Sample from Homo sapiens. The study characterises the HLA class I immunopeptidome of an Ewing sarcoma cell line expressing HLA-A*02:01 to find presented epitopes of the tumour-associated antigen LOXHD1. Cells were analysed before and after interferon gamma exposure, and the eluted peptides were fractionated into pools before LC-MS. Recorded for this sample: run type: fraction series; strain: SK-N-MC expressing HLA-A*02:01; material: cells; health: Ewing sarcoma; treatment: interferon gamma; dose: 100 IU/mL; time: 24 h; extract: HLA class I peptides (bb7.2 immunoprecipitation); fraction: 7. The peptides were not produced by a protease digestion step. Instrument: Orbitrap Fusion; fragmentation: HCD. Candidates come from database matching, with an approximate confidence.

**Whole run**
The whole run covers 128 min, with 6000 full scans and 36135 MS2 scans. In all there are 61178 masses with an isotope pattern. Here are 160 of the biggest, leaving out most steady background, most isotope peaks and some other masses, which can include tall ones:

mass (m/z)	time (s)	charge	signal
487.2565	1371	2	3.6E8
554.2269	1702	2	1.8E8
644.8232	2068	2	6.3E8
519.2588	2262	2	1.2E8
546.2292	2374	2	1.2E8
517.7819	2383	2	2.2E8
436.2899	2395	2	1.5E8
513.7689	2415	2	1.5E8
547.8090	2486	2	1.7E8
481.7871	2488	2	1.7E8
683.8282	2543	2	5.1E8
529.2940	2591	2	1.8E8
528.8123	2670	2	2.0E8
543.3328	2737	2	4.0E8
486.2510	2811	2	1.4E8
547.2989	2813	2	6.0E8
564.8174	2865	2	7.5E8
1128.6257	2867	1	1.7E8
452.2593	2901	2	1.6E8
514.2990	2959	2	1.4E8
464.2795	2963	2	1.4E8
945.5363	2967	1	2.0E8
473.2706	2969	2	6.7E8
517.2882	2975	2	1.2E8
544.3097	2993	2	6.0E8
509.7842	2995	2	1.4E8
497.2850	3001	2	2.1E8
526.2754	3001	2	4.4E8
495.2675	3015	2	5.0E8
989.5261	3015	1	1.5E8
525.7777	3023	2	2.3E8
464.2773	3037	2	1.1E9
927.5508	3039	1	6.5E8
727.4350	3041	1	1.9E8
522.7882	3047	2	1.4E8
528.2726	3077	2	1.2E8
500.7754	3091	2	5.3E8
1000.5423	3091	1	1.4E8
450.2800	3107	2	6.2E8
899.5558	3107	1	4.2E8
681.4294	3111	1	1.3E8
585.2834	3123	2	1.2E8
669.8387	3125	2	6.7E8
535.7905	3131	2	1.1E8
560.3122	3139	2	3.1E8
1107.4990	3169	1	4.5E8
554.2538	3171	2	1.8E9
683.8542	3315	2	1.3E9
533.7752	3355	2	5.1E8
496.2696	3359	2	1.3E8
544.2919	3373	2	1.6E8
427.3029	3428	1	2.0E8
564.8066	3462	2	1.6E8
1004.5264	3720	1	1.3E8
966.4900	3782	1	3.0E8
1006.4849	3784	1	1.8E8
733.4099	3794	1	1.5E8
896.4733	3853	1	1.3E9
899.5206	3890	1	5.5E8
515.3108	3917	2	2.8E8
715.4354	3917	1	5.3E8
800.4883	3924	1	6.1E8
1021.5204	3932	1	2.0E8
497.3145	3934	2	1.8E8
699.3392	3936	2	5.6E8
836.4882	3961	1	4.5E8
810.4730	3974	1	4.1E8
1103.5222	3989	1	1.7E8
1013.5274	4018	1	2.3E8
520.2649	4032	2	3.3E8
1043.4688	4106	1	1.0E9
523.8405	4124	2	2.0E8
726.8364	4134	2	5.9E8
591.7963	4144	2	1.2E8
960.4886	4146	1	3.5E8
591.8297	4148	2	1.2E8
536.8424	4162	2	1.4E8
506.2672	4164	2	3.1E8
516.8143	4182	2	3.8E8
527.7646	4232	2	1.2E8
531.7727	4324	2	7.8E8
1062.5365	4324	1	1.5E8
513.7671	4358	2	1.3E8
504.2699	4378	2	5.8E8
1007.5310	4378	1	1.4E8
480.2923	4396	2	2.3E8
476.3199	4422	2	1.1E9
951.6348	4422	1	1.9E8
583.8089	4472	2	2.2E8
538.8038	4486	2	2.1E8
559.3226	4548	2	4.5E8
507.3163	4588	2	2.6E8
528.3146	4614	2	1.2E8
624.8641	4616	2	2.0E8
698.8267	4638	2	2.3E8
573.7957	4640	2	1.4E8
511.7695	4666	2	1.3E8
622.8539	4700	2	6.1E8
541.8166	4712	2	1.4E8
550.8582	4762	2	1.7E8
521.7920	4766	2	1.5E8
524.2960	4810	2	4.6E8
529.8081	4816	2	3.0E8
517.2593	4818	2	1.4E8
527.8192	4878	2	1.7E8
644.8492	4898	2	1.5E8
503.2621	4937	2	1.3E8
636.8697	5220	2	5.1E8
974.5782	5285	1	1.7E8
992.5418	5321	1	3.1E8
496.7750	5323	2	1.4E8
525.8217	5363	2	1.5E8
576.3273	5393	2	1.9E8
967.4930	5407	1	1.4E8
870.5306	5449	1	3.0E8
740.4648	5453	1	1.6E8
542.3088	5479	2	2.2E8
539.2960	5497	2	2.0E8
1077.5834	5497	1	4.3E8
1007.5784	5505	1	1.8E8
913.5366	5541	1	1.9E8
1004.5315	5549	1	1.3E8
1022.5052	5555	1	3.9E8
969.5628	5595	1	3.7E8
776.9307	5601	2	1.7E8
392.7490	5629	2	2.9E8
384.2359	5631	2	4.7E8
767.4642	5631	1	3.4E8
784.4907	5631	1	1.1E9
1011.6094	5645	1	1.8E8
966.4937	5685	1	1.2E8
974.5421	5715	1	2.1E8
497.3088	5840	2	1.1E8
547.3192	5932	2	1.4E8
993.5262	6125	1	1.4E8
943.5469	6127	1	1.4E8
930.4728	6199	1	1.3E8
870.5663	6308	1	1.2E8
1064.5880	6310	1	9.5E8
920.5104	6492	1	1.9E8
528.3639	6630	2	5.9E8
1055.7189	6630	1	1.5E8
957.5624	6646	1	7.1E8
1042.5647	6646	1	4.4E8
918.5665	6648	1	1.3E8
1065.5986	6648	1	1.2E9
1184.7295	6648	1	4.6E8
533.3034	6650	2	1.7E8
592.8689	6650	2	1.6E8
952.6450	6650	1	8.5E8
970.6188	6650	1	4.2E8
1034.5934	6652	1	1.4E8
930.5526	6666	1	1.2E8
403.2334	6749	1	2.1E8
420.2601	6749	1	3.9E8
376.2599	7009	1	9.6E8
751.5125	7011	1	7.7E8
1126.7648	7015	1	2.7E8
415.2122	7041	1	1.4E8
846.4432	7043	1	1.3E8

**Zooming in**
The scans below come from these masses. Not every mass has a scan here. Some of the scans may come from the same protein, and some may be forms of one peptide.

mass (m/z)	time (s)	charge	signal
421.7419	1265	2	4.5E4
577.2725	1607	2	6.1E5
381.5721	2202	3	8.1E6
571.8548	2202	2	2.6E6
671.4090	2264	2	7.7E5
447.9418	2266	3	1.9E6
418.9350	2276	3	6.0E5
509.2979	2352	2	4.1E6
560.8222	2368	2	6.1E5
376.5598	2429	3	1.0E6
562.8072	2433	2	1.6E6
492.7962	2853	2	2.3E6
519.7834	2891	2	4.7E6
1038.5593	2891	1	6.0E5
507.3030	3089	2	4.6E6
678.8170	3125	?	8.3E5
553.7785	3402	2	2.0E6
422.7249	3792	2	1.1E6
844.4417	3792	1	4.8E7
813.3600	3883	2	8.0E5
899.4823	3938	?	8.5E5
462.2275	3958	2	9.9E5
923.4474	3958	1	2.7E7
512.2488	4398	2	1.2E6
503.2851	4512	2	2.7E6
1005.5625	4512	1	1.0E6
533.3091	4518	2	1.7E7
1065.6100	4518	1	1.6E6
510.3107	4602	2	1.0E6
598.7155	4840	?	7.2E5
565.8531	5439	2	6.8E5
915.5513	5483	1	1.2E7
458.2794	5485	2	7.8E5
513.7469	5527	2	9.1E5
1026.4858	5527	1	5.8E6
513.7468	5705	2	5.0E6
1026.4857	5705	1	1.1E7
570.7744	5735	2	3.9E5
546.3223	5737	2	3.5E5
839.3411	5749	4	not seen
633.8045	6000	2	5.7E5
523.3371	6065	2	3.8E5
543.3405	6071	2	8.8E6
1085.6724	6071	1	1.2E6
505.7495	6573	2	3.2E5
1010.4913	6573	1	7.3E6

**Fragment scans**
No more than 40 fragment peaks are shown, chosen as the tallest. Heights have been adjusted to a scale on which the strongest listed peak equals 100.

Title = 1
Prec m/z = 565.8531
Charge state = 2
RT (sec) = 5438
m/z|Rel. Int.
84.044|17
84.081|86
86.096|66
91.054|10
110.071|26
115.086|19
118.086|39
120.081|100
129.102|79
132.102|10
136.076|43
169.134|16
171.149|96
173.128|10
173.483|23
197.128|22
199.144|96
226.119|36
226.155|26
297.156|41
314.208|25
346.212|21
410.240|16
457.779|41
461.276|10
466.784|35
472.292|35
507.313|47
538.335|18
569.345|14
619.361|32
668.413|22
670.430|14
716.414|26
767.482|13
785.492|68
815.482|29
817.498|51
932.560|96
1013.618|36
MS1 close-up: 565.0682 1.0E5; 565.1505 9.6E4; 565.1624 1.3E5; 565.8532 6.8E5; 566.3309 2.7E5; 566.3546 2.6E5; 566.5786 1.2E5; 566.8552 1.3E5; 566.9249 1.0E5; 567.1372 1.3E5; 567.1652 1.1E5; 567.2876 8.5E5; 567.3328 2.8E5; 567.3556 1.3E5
Sequence: VVFPKVFPVV
Confidence in the match: 99%
Source protein: Neurofibromin (NF1, P21359)
Annotated peaks:
120.081,immonium F
171.149,a2
932.560,y8
199.144,b2
84.081,immonium K-17
785.492,y7
817.498,b7
507.313,b9^2
457.779,b8^2
118.086,y1
1013.618,b9
466.784,y8^2
472.292,int. VFPK
226.155,int. PK
314.208,y3
197.128,int. PV
668.413,int. PKVFPV
346.212,b3
169.134,int. PV-28
569.345,int. PKVFP
670.430,b6
461.276,y4

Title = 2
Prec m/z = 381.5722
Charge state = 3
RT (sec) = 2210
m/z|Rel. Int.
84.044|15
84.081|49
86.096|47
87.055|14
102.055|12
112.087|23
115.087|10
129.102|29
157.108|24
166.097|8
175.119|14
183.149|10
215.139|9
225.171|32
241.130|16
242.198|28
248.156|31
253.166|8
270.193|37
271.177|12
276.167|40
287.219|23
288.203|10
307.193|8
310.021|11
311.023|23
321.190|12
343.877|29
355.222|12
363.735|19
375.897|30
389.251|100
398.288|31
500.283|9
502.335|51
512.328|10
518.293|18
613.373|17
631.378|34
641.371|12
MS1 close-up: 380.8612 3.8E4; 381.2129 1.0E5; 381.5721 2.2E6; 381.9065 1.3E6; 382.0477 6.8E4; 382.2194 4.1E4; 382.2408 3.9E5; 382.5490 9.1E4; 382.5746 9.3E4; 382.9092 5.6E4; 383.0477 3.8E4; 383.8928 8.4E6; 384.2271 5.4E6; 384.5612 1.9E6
Sequence: RLKNEITRL
Confidence in the match: 99%
Source protein: Cullin-associated NEDD8-dissociated protein 1 (CAND1, Q86VP6)
Annotated peaks:
389.251,y3
502.335,y4
84.081,immonium K-17
86.096,immonium L/I
270.193,b2
631.378,y5
248.156,b4-17^2
398.288,b3
375.897,precursor-17^3
242.198,a2
112.087,immonium R-17
613.373,y5-18
84.044,immonium E-18
87.055,immonium N
641.371,b5
102.055,immonium E
271.177,y2-17
321.190,b5^2
512.328,b4
288.203,y2
215.139,int. IT
500.283,int. EITR
253.166,b2-17

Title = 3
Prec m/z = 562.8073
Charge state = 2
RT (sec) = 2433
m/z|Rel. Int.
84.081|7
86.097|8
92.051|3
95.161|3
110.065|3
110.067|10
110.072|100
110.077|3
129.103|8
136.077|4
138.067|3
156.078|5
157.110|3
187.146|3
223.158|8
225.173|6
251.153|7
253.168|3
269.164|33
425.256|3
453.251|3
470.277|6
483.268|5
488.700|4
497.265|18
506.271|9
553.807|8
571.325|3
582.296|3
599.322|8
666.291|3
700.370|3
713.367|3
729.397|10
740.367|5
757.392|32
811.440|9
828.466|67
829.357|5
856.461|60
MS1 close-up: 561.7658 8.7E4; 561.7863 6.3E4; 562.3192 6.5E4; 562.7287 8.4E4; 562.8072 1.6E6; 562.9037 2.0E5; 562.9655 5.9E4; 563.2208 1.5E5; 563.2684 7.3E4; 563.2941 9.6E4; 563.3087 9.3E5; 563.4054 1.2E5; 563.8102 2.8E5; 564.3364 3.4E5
Sequence: RLAEETGVHI
Confidence in the match: 99%
Source protein: N-acetyltaurine hydrolase (PTER, Q96BW5)
Annotated peaks:
110.072,immonium H
828.466,a8
856.461,b8
269.164,y2
757.392,b7
497.265,b9^2
729.397,a7
86.097,immonium L/I
553.807,precursor-18^2
599.322,b5
251.153,y2-18
470.277,b4
740.367,b7-17
571.325,a5
700.370,b6
425.256,y4
253.168,b2-17
453.251,b4-17
582.296,b5-17

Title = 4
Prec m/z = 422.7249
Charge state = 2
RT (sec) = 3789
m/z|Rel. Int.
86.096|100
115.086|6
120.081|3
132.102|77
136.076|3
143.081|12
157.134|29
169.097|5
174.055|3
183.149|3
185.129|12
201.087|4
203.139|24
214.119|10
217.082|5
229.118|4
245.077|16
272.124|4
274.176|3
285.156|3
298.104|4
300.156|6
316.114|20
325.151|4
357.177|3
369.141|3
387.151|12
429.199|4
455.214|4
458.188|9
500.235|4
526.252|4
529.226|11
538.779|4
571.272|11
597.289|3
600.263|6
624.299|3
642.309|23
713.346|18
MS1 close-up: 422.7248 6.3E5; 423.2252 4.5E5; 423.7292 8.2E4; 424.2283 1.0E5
Sequence: ALDEAAAAL
Confidence in the match: 98%
Source protein: Ankyrin repeat and KH domain-containing protein 1 (ANKHD1, Q8IWZ3) (or a close relative)
Annotated peaks:
86.096,immonium L/I
132.102,y1
157.134,a2
203.139,y2
642.309,b7
316.114,int. DEA
713.346,b8
245.077,int. DE
185.129,b2
143.081,int. AA
387.151,int. DEAA
571.272,b6
214.119,int. AAA
115.086,int. AA-28
300.156,b3
217.082,int. DE-28
229.118,int. LD
500.235,b5
298.104,int. DEA-18
201.087,int. EA
272.124,int. EAA
429.199,b4
624.299,b7-18
285.156,int. AAAA
274.176,y3

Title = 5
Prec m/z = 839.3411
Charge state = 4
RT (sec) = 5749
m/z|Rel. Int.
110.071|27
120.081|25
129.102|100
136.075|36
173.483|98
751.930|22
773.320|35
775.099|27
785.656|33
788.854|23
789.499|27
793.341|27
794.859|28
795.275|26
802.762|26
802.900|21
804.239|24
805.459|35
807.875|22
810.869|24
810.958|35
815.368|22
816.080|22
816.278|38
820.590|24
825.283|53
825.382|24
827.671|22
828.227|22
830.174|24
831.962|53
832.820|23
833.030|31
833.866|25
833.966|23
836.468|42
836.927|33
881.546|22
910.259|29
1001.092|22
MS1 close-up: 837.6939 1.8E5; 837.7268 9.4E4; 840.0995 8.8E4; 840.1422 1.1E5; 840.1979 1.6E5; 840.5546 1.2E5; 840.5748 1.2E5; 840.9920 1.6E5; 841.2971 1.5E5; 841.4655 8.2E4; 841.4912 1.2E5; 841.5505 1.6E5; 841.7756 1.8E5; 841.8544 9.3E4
Sequence: unassigned

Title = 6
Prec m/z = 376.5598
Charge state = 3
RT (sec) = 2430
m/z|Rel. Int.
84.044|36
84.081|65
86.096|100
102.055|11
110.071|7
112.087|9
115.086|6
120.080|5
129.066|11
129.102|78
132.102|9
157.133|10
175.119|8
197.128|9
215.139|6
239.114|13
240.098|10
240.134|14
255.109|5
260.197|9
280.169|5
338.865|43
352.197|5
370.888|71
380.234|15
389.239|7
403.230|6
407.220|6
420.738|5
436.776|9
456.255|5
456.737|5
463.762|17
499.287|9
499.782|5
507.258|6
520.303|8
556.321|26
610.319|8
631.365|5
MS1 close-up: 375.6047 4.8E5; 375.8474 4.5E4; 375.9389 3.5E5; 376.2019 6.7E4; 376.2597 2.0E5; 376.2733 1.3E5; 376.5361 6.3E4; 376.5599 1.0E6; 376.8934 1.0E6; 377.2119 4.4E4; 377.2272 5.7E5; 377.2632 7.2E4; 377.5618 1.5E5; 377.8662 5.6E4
Sequence: ALRDRIDRL
Confidence in the match: 95%
Source protein: Neuronal pentraxin receptor (NPTXR, O95502)
Annotated peaks:
86.096,immonium L/I
370.888,precursor-17^3
463.762,y7-17^2
157.133,a2
499.287,y4-17
132.102,y1
112.087,immonium R-17
520.303,y8-17^2
403.230,y3
420.738,b7^2
456.255,b4

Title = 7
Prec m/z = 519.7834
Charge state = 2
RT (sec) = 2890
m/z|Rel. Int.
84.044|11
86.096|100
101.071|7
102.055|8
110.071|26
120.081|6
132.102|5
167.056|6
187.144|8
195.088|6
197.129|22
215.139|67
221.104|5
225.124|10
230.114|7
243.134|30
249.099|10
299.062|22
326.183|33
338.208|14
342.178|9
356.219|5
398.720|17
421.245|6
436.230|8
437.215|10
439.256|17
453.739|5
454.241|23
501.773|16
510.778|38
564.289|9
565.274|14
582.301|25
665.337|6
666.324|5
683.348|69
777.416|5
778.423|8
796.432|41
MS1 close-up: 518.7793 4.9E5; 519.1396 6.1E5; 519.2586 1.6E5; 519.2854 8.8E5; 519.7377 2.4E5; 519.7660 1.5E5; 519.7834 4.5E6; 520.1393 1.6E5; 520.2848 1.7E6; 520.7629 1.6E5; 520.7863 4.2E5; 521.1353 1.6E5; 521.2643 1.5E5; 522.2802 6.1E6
Sequence: ELLTQQHGL
Confidence in the match: 99%
Source protein: Nucleolar protein 6 (NOL6, Q9H6R4)
Annotated peaks:
86.096,immonium L/I
683.348,y6
215.139,a2
796.432,y7
510.778,precursor-18^2
326.183,y3
243.134,b2
110.071,immonium H
582.301,y5
454.241,y4
439.256,b4-18
398.720,y7^2
338.208,b3-18
565.274,y5-17
84.044,immonium E-18
437.215,y4-17
225.124,b2-18
342.178,y6^2
102.055,a1
778.423,y7-18
436.230,y4-18
101.071,immonium Q
230.114,int. TQ
665.337,y6-18
195.088,int. HG
132.102,y1
666.324,y6-17
356.219,b3

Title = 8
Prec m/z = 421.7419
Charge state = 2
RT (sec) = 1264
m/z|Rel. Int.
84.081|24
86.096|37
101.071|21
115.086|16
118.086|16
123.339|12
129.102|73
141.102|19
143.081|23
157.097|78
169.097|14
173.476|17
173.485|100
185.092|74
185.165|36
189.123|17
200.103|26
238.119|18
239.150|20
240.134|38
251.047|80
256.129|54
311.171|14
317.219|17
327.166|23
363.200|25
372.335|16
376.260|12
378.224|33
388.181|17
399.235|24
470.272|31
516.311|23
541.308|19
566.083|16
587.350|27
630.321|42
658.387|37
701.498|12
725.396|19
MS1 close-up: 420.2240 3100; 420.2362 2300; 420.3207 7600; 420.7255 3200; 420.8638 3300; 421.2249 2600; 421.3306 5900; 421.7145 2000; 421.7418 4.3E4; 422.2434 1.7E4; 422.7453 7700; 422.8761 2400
Sequence: SPAAAQKAV
Confidence in the match: 98%
Source protein: RNA-binding motif, single-stranded-interacting protein 1 (RBMS1, P29558) (or a close relative)
Annotated peaks:
157.097,a2
185.092,b2
256.129,b3
240.134,int. PAA
658.387,y7
378.224,y8^2
587.350,y6
363.200,b8^2
399.235,int. AAQK
84.081,immonium K-17
327.166,b4
516.311,y5
101.071,immonium Q
725.396,b8
238.119,b3-18
317.219,y3
189.123,y2
118.086,y1
311.171,int. PAAA

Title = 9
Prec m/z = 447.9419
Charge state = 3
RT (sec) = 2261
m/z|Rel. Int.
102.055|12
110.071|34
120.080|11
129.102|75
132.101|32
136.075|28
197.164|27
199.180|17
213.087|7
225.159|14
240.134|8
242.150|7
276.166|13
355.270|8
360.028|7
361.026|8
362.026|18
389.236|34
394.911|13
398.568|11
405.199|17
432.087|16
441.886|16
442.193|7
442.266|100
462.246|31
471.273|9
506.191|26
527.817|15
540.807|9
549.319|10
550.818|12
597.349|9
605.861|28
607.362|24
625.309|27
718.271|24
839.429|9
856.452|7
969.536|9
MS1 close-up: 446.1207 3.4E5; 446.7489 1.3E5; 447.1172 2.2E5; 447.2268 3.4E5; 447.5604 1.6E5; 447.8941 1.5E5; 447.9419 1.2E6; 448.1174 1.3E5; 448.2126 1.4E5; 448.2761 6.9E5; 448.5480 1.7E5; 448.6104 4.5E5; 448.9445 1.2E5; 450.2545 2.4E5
Sequence: KLIQEKKDNLL
Confidence in the match: 99%
Source protein: Kinetochore protein Spc25 (SPC25, Q9HBM1)
Annotated peaks:
442.266,precursor-17^3
132.101,y1
605.861,b10^2
607.362,y10^2
225.159,b2-17
550.818,y9^2
102.055,immonium E
549.319,b9^2
597.349,b10-17^2
540.807,b9-17^2
969.536,y8-18
355.270,b3
Probable co-eluting peptide: KM(ox)DDPDYWRT (3+, m/z 448.20): y2 276.166, y3 462.246, b4 506.191, y4 625.309, b6 718.271

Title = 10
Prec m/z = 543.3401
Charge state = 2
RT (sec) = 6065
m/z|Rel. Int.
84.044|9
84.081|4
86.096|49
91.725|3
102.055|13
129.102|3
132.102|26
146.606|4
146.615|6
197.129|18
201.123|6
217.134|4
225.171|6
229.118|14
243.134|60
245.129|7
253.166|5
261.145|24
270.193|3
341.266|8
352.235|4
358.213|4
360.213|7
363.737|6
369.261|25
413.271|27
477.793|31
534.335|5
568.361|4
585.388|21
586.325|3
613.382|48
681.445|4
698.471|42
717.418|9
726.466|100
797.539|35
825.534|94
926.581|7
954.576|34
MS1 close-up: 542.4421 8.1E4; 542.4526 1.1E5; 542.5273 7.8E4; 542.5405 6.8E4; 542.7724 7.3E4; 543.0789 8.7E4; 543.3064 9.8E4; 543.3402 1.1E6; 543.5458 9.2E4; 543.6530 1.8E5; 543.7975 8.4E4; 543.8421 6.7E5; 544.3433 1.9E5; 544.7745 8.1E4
Sequence: RLVPFLVEL
Confidence in the match: 99%
Source protein: Piezo-type mechanosensitive ion channel component 1 (PIEZO1, Q92508)
Annotated peaks:
726.466,b6
825.534,b7
243.134,y2-18
86.096,immonium L/I
613.382,b5
698.471,a6
797.539,a7
954.576,b8
477.793,b8^2
413.271,b7^2
132.102,y1
369.261,b3
261.145,y2
585.388,a5
197.129,int. VP
229.118,int. VE
102.055,immonium E
84.044,immonium E-18
717.418,y6
341.266,a3
360.213,y3
926.581,a8
245.129,int. PF
363.737,b6^2
201.123,int. VE-28
534.335,precursor-18^2
253.166,b2-17
217.134,int. PF-28
358.213,int. PFL
352.235,b3-17
586.325,int. PFLVE
270.193,b2

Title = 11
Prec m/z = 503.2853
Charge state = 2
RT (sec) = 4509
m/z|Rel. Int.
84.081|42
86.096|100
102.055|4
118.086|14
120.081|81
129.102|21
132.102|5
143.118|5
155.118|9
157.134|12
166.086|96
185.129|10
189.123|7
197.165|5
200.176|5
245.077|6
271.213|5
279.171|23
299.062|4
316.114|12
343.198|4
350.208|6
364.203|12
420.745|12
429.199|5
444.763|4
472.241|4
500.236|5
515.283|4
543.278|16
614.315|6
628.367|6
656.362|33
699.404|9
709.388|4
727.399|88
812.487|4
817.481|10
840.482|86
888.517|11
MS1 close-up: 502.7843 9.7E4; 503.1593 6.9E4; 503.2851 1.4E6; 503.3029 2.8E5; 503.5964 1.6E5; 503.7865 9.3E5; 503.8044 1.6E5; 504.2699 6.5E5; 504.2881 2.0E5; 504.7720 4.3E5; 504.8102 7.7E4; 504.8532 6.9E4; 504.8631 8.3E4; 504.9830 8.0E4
Sequence: KVDEAIALF
Confidence in the match: 99%
Source protein: Valine--tRNA ligase (VARS1, P26640)
Annotated peaks:
86.096,immonium L/I
166.086,y1
727.399,b7
840.482,b8
120.081,immonium F
84.081,immonium K-17
656.362,b6
279.171,y2
543.278,b5
157.134,int. AI-28
420.745,b8^2
316.114,int. DEA
364.203,b7^2
185.129,int. AI
699.404,a7
350.208,y3
245.077,int. DE
628.367,a6
429.199,int. DEAI
200.176,a2
812.487,a8
515.283,a5
709.388,b7-18
102.055,immonium E
343.198,b3
472.241,b4

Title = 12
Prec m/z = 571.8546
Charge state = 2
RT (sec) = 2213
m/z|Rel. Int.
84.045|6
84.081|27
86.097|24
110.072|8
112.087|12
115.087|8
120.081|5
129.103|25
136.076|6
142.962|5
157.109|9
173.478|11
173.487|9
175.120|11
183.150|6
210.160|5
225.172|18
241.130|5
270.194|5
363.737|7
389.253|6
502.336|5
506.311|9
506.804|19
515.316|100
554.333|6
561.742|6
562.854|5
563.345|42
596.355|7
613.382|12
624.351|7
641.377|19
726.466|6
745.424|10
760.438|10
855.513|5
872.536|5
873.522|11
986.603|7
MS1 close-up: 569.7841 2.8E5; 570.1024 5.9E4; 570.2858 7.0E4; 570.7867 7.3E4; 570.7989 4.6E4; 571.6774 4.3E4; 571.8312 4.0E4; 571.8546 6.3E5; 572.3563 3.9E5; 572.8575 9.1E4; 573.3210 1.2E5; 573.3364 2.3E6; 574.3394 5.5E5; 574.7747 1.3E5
Same neutral mass and time as scan 2, whose b2, b5, y3 and y4 recur. So it is probably the same peptide, though this scan can't settle it alone.
Sequence: unidentified

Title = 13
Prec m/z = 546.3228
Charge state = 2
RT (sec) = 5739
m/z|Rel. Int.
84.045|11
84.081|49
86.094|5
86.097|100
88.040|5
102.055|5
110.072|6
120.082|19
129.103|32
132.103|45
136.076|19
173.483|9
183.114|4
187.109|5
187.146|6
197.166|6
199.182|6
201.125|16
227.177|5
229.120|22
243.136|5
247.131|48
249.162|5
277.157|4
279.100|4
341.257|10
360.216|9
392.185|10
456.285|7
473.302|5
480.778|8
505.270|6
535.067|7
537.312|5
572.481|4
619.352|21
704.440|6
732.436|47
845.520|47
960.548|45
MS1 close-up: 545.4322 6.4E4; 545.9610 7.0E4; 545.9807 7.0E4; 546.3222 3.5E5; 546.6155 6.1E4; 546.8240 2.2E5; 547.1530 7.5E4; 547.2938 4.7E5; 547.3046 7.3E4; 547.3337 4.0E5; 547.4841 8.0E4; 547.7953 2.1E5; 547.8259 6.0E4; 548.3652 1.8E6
Sequence: TLQIYLLDI
Confidence in the match: 50%
Also possible: TLQIYLIDI (50%)
Mass alone cannot separate the I and L versions.
Source protein: Cadherin-2 (CDH2, P19022) (or a close relative)
Annotated peaks for the leading candidate:
86.097,immonium L/I
247.131,y2
845.520,b7
732.436,b6
132.103,y1
960.548,b8
229.120,y2-18
619.352,b5
136.076,immonium Y
84.045,immonium Q-17
360.216,y3
456.285,b4
187.146,a2
199.182,int. LL-28
505.270,int. YLLD
704.440,a6
473.302,y4
227.177,int. LL
88.040,immonium D
249.162,int. IY-28
277.157,int. IY

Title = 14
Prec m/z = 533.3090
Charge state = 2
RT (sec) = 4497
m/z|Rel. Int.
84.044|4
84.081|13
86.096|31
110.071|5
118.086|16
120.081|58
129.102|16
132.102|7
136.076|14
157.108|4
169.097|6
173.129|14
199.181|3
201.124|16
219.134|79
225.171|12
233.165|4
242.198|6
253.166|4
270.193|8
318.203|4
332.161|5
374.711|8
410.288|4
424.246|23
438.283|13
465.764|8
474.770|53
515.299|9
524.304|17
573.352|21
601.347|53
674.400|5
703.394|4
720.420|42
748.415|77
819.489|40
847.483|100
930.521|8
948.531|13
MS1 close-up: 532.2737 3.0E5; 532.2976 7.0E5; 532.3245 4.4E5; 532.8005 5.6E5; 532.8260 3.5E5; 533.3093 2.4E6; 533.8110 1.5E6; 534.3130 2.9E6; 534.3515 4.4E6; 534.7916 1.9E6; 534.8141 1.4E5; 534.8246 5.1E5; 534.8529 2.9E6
Sequence: RIPAYFVTV
Confidence in the match: 99%
Source protein: Valine--tRNA ligase (VARS1, P26640)
Annotated peaks:
847.483,b7
219.134,y2
748.415,b6
120.081,immonium F
601.347,b5
474.770,b8^2
720.420,a6
819.489,a7
86.096,immonium L/I
424.246,b7^2
573.352,a5
524.304,precursor-18^2
118.086,y1
201.124,y2-18
136.076,immonium Y
948.531,b8
438.283,b4
374.711,b6^2
465.764,b8-18^2
930.521,b8-18
270.193,b2
169.097,int. PA
242.198,a2
332.161,int. PAY
410.288,a4
253.166,b2-17
318.203,y3

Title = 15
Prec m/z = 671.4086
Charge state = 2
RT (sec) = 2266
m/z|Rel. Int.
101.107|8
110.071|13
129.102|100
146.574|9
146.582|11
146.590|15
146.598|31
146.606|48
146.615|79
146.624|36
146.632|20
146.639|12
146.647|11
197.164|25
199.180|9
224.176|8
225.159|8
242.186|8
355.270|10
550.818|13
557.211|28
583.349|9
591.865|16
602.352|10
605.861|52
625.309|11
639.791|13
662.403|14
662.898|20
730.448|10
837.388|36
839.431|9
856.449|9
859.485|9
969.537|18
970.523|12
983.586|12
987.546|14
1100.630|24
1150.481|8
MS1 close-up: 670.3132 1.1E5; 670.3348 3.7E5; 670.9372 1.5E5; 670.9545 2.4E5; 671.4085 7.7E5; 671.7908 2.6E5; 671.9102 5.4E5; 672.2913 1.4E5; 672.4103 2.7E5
The same neutral mass as scan 9, in a different charge state and at about the same time. Shared peaks include scan 9's b3, b10^2 and y9^2.
Sequence: KLIQEKKDNLL
Confidence in the match: 99%
Source protein: Kinetochore protein Spc25 (SPC25, Q9HBM1)
Annotated peaks:
605.861,b10^2
1100.630,y9
662.898,precursor-17^2
969.537,y8-18
662.403,precursor-18^2
987.546,y8
550.818,y9^2
970.523,y8-17
983.586,b8
730.448,y6
355.270,b3
602.352,y5
859.485,y7
242.186,b2
225.159,b2-17
224.176,b2-18
101.107,a1

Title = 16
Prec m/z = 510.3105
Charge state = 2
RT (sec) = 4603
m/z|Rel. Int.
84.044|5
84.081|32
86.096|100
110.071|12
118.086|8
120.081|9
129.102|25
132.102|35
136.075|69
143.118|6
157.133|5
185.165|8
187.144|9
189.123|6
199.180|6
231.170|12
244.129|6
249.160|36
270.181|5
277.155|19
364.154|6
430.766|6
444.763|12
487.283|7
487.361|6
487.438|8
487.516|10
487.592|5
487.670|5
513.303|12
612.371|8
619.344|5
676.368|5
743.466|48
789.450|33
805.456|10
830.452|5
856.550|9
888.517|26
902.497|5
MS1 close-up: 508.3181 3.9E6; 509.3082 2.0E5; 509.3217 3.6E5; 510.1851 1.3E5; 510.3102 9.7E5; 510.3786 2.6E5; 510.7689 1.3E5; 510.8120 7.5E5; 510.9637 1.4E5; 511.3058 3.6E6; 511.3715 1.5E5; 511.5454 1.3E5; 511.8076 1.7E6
Sequence: YLDKVGLVL
Confidence in the match: 99%
Source protein: Voltage-gated potassium channel regulatory subunit KCNG1 (KCNG1, Q9UIX4)
Annotated peaks:
86.096,immonium L/I
136.075,immonium Y
743.466,y7
249.160,a2
132.102,y1
789.450,b7
84.081,immonium K-17
888.517,b8
277.155,b2
444.763,b8^2
231.170,y2
856.550,y8
244.129,int. DK
270.181,int. VGL
676.368,b6
619.344,b5

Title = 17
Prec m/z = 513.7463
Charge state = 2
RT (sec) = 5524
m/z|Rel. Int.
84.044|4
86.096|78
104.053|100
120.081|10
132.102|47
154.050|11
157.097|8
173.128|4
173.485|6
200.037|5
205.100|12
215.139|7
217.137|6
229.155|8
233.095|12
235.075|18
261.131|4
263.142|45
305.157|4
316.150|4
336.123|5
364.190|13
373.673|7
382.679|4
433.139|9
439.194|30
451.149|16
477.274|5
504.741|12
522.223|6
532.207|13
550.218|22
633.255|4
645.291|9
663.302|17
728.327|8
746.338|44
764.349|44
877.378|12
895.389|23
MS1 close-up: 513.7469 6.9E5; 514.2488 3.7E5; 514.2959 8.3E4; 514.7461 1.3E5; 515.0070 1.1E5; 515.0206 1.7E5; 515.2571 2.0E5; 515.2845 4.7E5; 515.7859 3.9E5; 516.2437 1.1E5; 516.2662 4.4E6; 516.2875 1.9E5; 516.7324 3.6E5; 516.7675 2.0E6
Sequence: SM(ox)TDVLTML
Confidence in the match: 99%
Source protein: Sickle tail protein homolog (KIAA1217, Q5T5P2)
Annotated peaks:
104.053,immonium M
86.096,immonium L/I
132.102,y1
263.142,y2
746.338,b7-18
764.349,b7
895.389,b8
550.218,b5
235.075,b2
663.302,b6
451.149,b4
532.207,b5-18
364.190,y3
877.378,b8-18
205.100,int. TM-28
233.095,int. TM
504.741,precursor-18^2
433.139,b4-18
645.291,b6-18
215.139,int. LT
522.223,a5
477.274,y4
336.123,b3
316.150,int. TDV

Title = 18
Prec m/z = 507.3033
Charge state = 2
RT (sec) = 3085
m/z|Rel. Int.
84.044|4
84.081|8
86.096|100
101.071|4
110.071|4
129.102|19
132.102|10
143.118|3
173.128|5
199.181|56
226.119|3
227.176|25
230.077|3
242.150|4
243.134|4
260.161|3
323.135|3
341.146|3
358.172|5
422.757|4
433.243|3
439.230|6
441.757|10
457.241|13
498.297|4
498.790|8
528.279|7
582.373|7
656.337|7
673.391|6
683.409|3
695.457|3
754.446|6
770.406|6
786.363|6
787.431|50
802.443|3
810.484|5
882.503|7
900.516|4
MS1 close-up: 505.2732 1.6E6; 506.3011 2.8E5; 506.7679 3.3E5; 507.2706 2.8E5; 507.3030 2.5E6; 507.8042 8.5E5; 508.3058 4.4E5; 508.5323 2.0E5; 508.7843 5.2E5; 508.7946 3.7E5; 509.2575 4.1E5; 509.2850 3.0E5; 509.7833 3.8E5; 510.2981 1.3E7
Sequence: LINDKVAQL
Confidence in the match: 99%
Source protein: Neuronal pentraxin receptor (NPTXR, O95502) (or a close relative)
Annotated peaks:
86.096,immonium L/I
199.181,a2
787.431,y7
227.176,b2
457.241,int. NDKV
132.102,y1
441.757,b8^2
498.790,precursor-17^2
84.081,immonium K-17
882.503,b8
754.446,b7
673.391,y6
770.406,y7-17
358.172,int. NDK
900.516,y8
242.150,y2-18
498.297,precursor-18^2
243.134,y2-17
84.044,immonium Q-17
101.071,immonium Q
683.409,b6
260.161,y2
433.243,b8-17^2
230.077,int. ND

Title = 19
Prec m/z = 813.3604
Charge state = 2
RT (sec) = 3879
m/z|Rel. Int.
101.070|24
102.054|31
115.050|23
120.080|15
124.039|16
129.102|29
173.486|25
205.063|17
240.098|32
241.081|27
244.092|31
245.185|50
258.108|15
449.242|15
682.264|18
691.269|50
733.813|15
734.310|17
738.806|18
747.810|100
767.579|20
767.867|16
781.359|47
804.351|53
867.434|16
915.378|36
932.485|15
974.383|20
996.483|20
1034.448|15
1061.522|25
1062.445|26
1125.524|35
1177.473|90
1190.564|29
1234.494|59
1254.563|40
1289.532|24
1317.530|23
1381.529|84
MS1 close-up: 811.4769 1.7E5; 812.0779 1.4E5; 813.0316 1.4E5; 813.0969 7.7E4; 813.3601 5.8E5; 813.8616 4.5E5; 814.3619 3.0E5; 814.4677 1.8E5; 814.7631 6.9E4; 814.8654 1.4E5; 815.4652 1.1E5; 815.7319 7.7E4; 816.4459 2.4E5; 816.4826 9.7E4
Sequence: GGEQEEERFDGM(ox)LL
Confidence in the match: 99%
Source protein: Nuclear migration protein nudC (NUDC, Q9Y266)
Annotated peaks:
747.810,b13^2
1177.473,b10
1381.529,b12
1234.494,b11
804.351,precursor-18^2
245.185,y2
691.269,b12^2
781.359,precursor-64^2
1254.563,y10
915.378,b8
1125.524,y9
240.098,int. EQ-18
244.092,b3
102.054,immonium E
1190.564,y10-64
1062.445,b9
1061.522,y9-64
101.070,immonium Q
115.050,b2
1317.530,b12-64
996.483,y8
682.264,b12-18^2
738.806,b13-18^2
205.063,int. GM(ox)
867.434,y7
258.108,int. EQ
932.485,y8-64
449.242,y4
1034.448,a9
120.080,immonium F

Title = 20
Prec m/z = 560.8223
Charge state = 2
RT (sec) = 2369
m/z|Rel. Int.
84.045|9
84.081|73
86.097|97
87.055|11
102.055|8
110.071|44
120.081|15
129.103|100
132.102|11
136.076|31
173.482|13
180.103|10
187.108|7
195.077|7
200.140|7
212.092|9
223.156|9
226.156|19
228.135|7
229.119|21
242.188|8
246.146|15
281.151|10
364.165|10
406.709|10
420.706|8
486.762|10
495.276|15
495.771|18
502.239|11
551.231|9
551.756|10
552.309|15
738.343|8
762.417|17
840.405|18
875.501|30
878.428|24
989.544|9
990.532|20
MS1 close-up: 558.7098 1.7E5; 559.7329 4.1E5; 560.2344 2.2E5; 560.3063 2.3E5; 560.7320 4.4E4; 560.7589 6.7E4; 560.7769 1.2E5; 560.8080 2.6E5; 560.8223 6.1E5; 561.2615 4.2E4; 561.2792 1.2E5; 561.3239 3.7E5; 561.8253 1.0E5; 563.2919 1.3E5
Sequence: KPKYSGTLNL
Confidence in the match: 90%
Source protein: Fatty acid synthase (FASN, P49327)
Annotated peaks:
86.097,immonium L/I
84.081,immonium K-17
136.076,immonium Y
875.501,b8
229.119,y2-17
226.156,b2
762.417,b7
495.276,b9^2
552.309,precursor-17^2
246.146,y2
132.102,y1
87.055,immonium N
486.762,b9-17^2
989.544,b9
228.135,y2-18

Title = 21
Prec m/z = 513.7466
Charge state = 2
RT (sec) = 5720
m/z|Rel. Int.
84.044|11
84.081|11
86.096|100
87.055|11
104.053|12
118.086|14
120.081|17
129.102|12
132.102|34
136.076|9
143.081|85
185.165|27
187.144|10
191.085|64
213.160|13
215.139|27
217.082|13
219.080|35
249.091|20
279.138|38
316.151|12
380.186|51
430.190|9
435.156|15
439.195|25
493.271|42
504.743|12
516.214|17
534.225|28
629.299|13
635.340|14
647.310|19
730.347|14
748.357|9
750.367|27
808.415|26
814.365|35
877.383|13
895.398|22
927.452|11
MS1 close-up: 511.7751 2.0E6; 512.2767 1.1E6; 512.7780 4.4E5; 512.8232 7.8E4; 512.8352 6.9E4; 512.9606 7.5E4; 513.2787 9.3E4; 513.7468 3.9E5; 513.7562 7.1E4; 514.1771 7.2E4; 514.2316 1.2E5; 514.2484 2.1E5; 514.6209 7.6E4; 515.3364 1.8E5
Sequence: SMTDVLTM(ox)L
Confidence in the match: 99%
Source protein: Sickle tail protein homolog (KIAA1217, Q5T5P2)
Annotated peaks:
86.096,immonium L/I
191.085,a2
380.186,y3
493.271,y4
279.138,y2
219.080,b2
132.102,y1
534.225,b5
215.139,y2-64
185.165,int. VL-28
808.415,y7
895.398,b8
249.091,int. TM(ox)
647.310,b6
516.214,b5-18
435.156,b4
730.347,b7-18
213.160,int. VL
877.383,b8-18
629.299,b6-18
217.082,int. TD
316.151,int. TDV
504.743,precursor-18^2
104.053,immonium M
748.357,b7

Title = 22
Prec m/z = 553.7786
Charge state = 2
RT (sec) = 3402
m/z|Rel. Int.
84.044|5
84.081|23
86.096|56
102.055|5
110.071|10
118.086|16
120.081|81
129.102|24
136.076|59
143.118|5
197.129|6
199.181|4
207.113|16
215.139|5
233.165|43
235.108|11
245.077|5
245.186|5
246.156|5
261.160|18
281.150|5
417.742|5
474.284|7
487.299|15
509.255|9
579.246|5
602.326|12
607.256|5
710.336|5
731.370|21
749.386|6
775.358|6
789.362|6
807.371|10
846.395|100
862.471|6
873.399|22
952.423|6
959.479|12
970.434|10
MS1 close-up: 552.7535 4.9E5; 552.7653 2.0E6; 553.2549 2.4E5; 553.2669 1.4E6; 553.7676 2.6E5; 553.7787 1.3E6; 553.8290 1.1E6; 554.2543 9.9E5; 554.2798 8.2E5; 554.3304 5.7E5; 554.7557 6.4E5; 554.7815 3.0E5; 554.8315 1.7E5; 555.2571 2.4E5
Sequence: FLDEDQLRA
Confidence in the match: 99%
Source protein: CDAN1-interacting nuclease 1 (CDIN1, Q9Y2V0)
Annotated peaks:
846.395,y7
120.081,immonium F
86.096,immonium L/I
233.165,a2
731.370,y6
261.160,b2
487.299,y4
959.479,y8
602.326,y5
509.255,b8^2
84.044,immonium E-18
245.077,int. DE
246.156,y2
102.055,immonium E

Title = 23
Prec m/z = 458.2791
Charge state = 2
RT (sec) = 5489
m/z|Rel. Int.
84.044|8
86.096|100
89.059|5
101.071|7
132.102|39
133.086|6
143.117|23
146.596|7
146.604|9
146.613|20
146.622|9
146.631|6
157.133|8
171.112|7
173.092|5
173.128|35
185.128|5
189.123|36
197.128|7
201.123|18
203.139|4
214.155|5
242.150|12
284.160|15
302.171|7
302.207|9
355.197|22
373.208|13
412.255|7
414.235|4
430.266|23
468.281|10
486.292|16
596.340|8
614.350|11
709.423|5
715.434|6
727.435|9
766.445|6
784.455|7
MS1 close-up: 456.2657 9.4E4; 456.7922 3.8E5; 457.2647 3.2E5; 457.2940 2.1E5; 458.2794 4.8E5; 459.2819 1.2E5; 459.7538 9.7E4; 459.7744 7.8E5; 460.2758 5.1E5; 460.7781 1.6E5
Sequence: SLTAIQIGL
Confidence in the match: 99%
Source protein: Fatty acid synthase (FASN, P49327)
Annotated peaks:
86.096,immonium L/I
132.102,y1
189.123,y2
173.128,a2
430.266,y4
355.197,b4-18
201.123,b2
486.292,b5
284.160,b3-18
373.208,b4
242.150,int. IQ
614.350,b6
468.281,b5-18
302.207,y3
727.435,b7
84.044,immonium Q-17
157.133,int. AI-28
596.340,b6-18
302.171,b3
101.071,immonium Q
784.455,b8
412.255,y4-18
171.112,y2-18
715.434,y7
766.445,b8-18
709.423,b7-18
185.128,int. AI
214.155,int. IQ-28
173.092,int. TA
414.235,int. TAIQ

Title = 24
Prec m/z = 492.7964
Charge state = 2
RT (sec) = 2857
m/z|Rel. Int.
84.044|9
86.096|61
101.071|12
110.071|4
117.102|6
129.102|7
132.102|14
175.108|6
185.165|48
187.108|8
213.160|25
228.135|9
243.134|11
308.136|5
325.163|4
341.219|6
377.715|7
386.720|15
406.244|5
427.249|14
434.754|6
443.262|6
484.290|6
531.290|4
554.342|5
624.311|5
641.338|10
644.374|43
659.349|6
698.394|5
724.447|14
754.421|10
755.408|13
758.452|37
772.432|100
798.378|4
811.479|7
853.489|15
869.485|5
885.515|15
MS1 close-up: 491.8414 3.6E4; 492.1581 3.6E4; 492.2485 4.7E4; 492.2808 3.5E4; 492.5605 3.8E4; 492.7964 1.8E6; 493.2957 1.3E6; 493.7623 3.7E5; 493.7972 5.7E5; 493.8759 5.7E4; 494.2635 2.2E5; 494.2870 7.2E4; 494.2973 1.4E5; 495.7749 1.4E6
Sequence: VLQGRVAEL
Confidence in the match: 99%
Source protein: Neuronal pentraxin receptor (NPTXR, O95502)
Annotated peaks:
772.432,y7
86.096,immonium L/I
185.165,a2
644.374,y6
213.160,b2
386.720,y7^2
853.489,b8
885.515,y8
427.249,b8^2
132.102,y1
724.447,b7
755.408,y7-17
101.071,immonium Q
243.134,y2-18
754.421,y7-18
84.044,immonium E-18
377.715,y7-18^2
341.219,b3
443.262,y8^2
554.342,b5

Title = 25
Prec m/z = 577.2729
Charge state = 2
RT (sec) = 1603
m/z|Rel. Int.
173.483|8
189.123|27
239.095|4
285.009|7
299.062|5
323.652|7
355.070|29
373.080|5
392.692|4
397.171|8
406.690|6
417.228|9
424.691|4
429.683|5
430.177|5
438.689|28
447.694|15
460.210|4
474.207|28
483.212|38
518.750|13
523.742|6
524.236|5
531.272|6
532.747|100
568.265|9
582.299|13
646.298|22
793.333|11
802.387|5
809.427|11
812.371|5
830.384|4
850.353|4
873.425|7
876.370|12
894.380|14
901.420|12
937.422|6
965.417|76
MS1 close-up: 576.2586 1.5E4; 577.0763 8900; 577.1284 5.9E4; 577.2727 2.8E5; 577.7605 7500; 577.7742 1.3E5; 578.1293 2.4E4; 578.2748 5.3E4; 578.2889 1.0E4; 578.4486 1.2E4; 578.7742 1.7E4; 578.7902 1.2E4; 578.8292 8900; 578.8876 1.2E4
Sequence: none found

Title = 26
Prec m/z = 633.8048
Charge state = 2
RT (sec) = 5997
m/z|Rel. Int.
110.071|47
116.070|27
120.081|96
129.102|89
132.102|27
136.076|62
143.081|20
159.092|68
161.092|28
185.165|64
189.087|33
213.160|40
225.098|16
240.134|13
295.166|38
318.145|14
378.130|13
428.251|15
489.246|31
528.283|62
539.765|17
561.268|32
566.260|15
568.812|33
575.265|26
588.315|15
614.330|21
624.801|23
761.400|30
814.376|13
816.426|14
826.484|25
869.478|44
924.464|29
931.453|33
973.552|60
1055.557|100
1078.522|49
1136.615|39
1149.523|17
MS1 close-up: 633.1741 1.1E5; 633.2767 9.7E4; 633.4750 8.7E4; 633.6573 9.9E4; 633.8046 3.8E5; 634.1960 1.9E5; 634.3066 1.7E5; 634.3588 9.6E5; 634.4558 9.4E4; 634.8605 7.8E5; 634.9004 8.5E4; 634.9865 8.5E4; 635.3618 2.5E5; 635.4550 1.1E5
Sequence: STFDDIVHSFV
Confidence in the match: 99%
Source protein: Fatty acid synthase (FASN, P49327)
Annotated peaks:
120.081,immonium F
1078.522,y9
110.071,immonium H
189.087,b2
931.453,y8
489.246,y4
161.092,a2
575.265,b10^2
624.801,precursor-18^2
539.765,y9^2
1149.523,b10
588.315,y5
566.260,b10-18^2
318.145,b3-18
816.426,y7
378.130,int. FDD
Probable co-eluting peptide: VLWGEKIFYL (2+, m/z 634.36): y1 132.102, b2 213.160, y2 295.166, b7 826.484, y7 869.478, b8 973.552, y8 1055.557, b9 1136.615

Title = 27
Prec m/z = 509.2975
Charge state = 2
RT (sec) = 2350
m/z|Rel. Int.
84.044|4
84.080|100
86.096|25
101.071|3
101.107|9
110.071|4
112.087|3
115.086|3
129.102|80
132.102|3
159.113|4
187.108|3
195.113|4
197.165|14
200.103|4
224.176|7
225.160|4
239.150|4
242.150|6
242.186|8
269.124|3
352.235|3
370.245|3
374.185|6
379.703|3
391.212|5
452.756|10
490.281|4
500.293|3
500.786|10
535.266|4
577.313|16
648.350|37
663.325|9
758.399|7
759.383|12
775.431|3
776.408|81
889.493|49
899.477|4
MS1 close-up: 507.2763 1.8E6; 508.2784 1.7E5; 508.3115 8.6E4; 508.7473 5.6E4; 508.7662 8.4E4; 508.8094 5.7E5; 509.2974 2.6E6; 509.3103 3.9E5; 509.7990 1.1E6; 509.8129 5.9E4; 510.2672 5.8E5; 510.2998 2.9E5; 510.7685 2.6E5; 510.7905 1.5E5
Sequence: KLQASVRCL
Confidence in the match: 99%
Source protein: Fatty acid synthase (FASN, P49327)
Annotated peaks:
84.080,immonium K-17
776.408,y7
889.493,y8
648.350,y6
86.096,immonium L/I
577.313,y5
759.383,y7-17
500.786,precursor-17^2
101.107,a1
242.186,b2
758.399,y7-18
224.176,b2-18
374.185,y3-17
242.150,int. LQ
391.212,y3
159.113,int. SV-28
200.103,int. QA
225.160,b2-17
490.281,y4
84.044,immonium Q-17
352.235,b3-18
187.108,int. SV
379.703,y7-18^2
370.245,b3
132.102,y1
101.071,immonium Q
112.087,immonium R-17
500.293,precursor-18^2

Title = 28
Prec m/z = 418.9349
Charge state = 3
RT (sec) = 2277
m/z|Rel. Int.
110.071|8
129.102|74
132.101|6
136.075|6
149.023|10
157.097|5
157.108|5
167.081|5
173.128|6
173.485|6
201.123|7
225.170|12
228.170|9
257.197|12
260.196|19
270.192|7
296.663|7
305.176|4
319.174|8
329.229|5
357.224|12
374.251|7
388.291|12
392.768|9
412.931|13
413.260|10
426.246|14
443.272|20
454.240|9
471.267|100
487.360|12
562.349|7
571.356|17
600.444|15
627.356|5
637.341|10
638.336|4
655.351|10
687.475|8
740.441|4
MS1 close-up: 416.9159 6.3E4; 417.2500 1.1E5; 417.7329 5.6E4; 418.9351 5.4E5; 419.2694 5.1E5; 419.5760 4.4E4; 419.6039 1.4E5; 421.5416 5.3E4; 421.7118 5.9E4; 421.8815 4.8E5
Sequence: RLSNPSLVKKL
Confidence in the match: 99%
Source protein: Bromodomain adjacent to zinc finger domain protein 1A (BAZ1A, Q9NRL2)
Annotated peaks:
471.267,b4
443.272,a4
260.196,y2
600.444,y5
412.931,precursor-18^3
388.291,y3
487.360,y4
257.197,int. KK
357.224,b3
637.341,b6-18
655.351,b6
413.260,precursor-17^3
392.768,y7^2
228.170,int. VK
454.240,b4-17
319.174,b6-18^2
687.475,y6
270.192,b2
562.349,b10^2
201.123,int. LS
132.101,y1
173.128,int. LS-28
329.229,a3
627.356,a6

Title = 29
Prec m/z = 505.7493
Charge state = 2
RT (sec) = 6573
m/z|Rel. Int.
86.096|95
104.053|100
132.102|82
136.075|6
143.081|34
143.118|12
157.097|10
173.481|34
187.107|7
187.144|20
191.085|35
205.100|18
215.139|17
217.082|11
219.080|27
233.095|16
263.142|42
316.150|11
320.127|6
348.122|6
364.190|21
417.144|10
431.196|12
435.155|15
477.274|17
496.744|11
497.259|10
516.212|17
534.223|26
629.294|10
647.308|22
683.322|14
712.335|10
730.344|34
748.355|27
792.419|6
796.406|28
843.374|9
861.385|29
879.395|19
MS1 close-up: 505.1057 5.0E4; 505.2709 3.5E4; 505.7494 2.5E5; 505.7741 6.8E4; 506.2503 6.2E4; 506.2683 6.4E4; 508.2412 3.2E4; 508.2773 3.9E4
Compared with scan 17, the neutral mass is about 15.99 Da lighter. Recurring here: that scan's y1, y2, y3 and y4. Moved by the same mass: that scan's b2 to 219.080, b3 to 320.127, b4 to 435.155, b5 to 534.223, b6 to 647.308.
Sequence: SMTDVLTML
Confidence in the match: 99%
Source protein: Sickle tail protein homolog (KIAA1217, Q5T5P2)
Annotated peaks:
104.053,immonium M
86.096,immonium L/I
132.102,y1
263.142,y2
191.085,a2
730.344,b7-18
861.385,b8-18
219.080,b2
748.355,b7
534.223,b5
647.308,b6
364.190,y3
187.144,int. LT-28
879.395,b8
205.100,int. MT-28
215.139,int. LT
477.274,y4
516.212,b5-18
233.095,int. MT
435.155,b4
217.082,int. TD
316.150,int. TDV
496.744,precursor-18^2
629.294,b6-18
417.144,b4-18
320.127,b3
348.122,int. MTD
792.419,y7

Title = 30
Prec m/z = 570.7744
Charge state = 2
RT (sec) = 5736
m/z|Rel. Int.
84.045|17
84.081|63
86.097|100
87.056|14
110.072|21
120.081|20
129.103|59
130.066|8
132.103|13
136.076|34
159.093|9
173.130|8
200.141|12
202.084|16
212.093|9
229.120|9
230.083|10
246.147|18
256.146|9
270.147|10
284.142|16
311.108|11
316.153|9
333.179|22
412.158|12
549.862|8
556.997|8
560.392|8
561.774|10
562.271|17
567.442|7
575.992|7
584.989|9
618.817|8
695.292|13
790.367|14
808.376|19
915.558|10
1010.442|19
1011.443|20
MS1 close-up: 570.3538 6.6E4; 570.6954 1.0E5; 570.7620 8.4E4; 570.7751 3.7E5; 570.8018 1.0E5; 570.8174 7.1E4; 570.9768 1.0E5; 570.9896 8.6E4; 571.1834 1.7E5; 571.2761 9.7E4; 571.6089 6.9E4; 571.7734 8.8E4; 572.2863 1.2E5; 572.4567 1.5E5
Sequence: YM(ox)TPWLSNL
Confidence in the match: 99%
Source protein: Neurofibromin (NF1, P21359)
Annotated peaks:
86.097,immonium L/I
136.076,immonium Y
333.179,y3
808.376,b6
246.147,y2
284.142,int. PW
202.084,int. SN
790.367,b6-18
87.056,immonium N
695.292,b5
132.103,y1
412.158,b3
311.108,b2
561.774,precursor-18^2
159.093,immonium W
316.153,y3-17
229.120,y2-17
256.146,int. PW-28

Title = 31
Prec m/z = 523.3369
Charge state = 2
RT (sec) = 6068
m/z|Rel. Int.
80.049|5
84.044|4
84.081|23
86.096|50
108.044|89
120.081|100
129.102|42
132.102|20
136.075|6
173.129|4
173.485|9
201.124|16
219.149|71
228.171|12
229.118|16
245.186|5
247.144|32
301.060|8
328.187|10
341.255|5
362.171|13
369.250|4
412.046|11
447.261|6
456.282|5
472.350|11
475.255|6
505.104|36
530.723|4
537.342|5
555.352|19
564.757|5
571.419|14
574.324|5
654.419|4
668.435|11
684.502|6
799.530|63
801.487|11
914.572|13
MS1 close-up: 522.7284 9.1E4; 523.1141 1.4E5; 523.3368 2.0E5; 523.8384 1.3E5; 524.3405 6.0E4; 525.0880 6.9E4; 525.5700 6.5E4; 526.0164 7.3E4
Sequence: FVDIVKVLL
Confidence in the match: 99%
Source protein: Ankyrin repeat and KH domain-containing protein 1 (ANKHD1, Q8IWZ3)
Annotated peaks:
120.081,immonium F
219.149,a2
799.530,y7
86.096,immonium L/I
247.144,b2
84.081,immonium K-17
132.102,y1
201.124,int. DI-28
229.118,int. DI
571.419,y5
914.572,b8
362.171,b3
228.171,int. VK
472.350,y4
801.487,b7
328.187,int. VDI
475.255,b4
447.261,a4
684.502,y6
245.186,y2
341.255,int. IVK
574.324,b5
456.282,int. DIVK

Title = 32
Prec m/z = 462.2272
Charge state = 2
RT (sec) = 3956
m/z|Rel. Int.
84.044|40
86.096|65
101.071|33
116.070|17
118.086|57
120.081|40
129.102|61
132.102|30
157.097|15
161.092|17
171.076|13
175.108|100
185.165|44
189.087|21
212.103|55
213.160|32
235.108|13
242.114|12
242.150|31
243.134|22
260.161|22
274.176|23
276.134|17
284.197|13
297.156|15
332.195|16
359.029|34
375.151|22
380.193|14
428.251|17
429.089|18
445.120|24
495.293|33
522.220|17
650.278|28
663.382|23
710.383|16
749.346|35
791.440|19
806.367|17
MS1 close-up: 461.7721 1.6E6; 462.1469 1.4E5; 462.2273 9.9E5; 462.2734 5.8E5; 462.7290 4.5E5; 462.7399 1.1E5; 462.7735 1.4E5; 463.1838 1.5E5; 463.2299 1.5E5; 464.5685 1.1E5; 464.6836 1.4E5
Sequence: STADFQVGV
Confidence in the match: 99%
Source protein: 3'-5' exoribonuclease HELZ2 (HELZ2, Q9BYK8)
Annotated peaks:
175.108,y2
118.086,y1
120.081,immonium F
84.044,immonium Q-17
749.346,b7
101.071,immonium Q
650.278,b6
274.176,y3
375.151,b4
189.087,b2
522.220,b5
161.092,a2
806.367,b8
157.097,y2-18
171.076,b2-18
242.114,b3-18
Probable co-eluting peptide: VIAPNPAQL (2+, m/z 461.77): y1 132.102, b2 213.160, y2 260.161, b3 284.197, y4 428.251, b5 495.293, b7 663.382, y7 710.383, b8 791.440

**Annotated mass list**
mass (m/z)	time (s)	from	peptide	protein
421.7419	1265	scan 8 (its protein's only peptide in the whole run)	SPAAAQKAV	RBMS1 (or a close relative) (rests on one peptide)
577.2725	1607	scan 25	no label	-
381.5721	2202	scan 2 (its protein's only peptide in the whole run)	RLKNEITRL	CAND1 (rests on one peptide)
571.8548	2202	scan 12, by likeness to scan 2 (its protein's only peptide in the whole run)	RLKNEITRL	CAND1 (rests on one peptide)
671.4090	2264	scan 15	KLIQEKKDNLL	SPC25
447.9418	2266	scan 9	KLIQEKKDNLL	SPC25
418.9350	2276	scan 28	RLSNPSLVKKL	BAZ1A
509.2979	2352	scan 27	KLQASVRCL	FASN
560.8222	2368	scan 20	KPKYSGTLNL	FASN
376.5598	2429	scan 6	ALRDRIDRL	NPTXR
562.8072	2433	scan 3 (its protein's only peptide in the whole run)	RLAEETGVHI	PTER (rests on one peptide)
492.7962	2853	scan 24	VLQGRVAEL	NPTXR
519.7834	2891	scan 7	ELLTQQHGL	NOL6
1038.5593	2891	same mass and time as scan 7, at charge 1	ELLTQQHGL	NOL6
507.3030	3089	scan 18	LINDKVAQL	NPTXR (or a close relative)
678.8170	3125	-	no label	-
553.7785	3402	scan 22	FLDEDQLRA	CDIN1
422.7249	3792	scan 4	ALDEAAAAL	ANKHD1 (or a close relative)
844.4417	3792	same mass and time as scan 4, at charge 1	ALDEAAAAL	ANKHD1 (or a close relative)
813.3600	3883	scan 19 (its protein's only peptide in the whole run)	GGEQEEERFDGM(ox)LL	NUDC (rests on one peptide)
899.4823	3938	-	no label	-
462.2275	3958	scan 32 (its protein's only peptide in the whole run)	STADFQVGV	HELZ2 (rests on one peptide)
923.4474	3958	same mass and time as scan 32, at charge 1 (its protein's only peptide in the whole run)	STADFQVGV	HELZ2 (rests on one peptide)
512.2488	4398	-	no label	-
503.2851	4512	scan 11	KVDEAIALF	VARS1
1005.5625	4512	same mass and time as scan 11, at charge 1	KVDEAIALF	VARS1
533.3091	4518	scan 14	RIPAYFVTV	VARS1
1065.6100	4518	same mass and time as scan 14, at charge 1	RIPAYFVTV	VARS1
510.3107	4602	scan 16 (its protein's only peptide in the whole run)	YLDKVGLVL	KCNG1 (rests on one peptide)
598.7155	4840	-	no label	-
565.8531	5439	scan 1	VVFPKVFPVV	NF1
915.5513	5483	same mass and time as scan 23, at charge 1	SLTAIQIGL	FASN
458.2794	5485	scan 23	SLTAIQIGL	FASN
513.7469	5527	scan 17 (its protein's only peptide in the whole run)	SM(ox)TDVLTML	KIAA1217 (rests on one peptide)
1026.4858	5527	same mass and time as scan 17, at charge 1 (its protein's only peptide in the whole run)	SM(ox)TDVLTML	KIAA1217 (rests on one peptide)
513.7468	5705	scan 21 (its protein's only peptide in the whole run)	SMTDVLTM(ox)L	KIAA1217 (rests on one peptide)
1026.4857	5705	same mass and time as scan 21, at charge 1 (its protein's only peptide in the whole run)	SMTDVLTM(ox)L	KIAA1217 (rests on one peptide)
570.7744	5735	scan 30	YM(ox)TPWLSNL	NF1
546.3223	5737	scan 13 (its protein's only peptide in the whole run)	TLQIYLLDI (I or L uncertain)	CDH2 (or a close relative) (rests on one peptide)
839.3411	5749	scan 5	no label	-
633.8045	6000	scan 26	STFDDIVHSFV	FASN
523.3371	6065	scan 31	FVDIVKVLL	ANKHD1
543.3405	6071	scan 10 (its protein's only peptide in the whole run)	RLVPFLVEL	PIEZO1 (rests on one peptide)
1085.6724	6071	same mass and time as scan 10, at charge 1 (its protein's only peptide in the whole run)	RLVPFLVEL	PIEZO1 (rests on one peptide)
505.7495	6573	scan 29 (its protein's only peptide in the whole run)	SMTDVLTML	KIAA1217 (rests on one peptide)
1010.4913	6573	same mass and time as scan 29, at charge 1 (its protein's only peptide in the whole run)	SMTDVLTML	KIAA1217 (rests on one peptide)

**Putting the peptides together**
- Scans 1 and 30: 2 peptides of Neurofibromin (NF1, P21359). These scans cover residues 1948-1956 and 2648-2657 of its 2839 residues.
- Scans 4 and 31: 2 peptides of Ankyrin repeat and KH domain-containing protein 1 (ANKHD1, Q8IWZ3). These scans cover residues 182-190 and 317-325 of its 2542 residues. 1 of the peptides could also come from a close relative.
- Scans 6, 18 and 24: 3 peptides of Neuronal pentraxin receptor (NPTXR, O95502). These scans cover residues 199-207, 273-281 and 362-370 of its 500 residues. 1 of the peptides could also come from a close relative.
- Scans 11 and 14: 2 peptides of Valine--tRNA ligase (VARS1, P26640). These scans cover residues 730-738 and 1252-1260 of its 1264 residues.
- Scans 20, 23, 26 and 27: 4 peptides of Fatty acid synthase (FASN, P49327). These scans cover residues 544-563, 1752-1760 and 1993-2002 of its 2511 residues.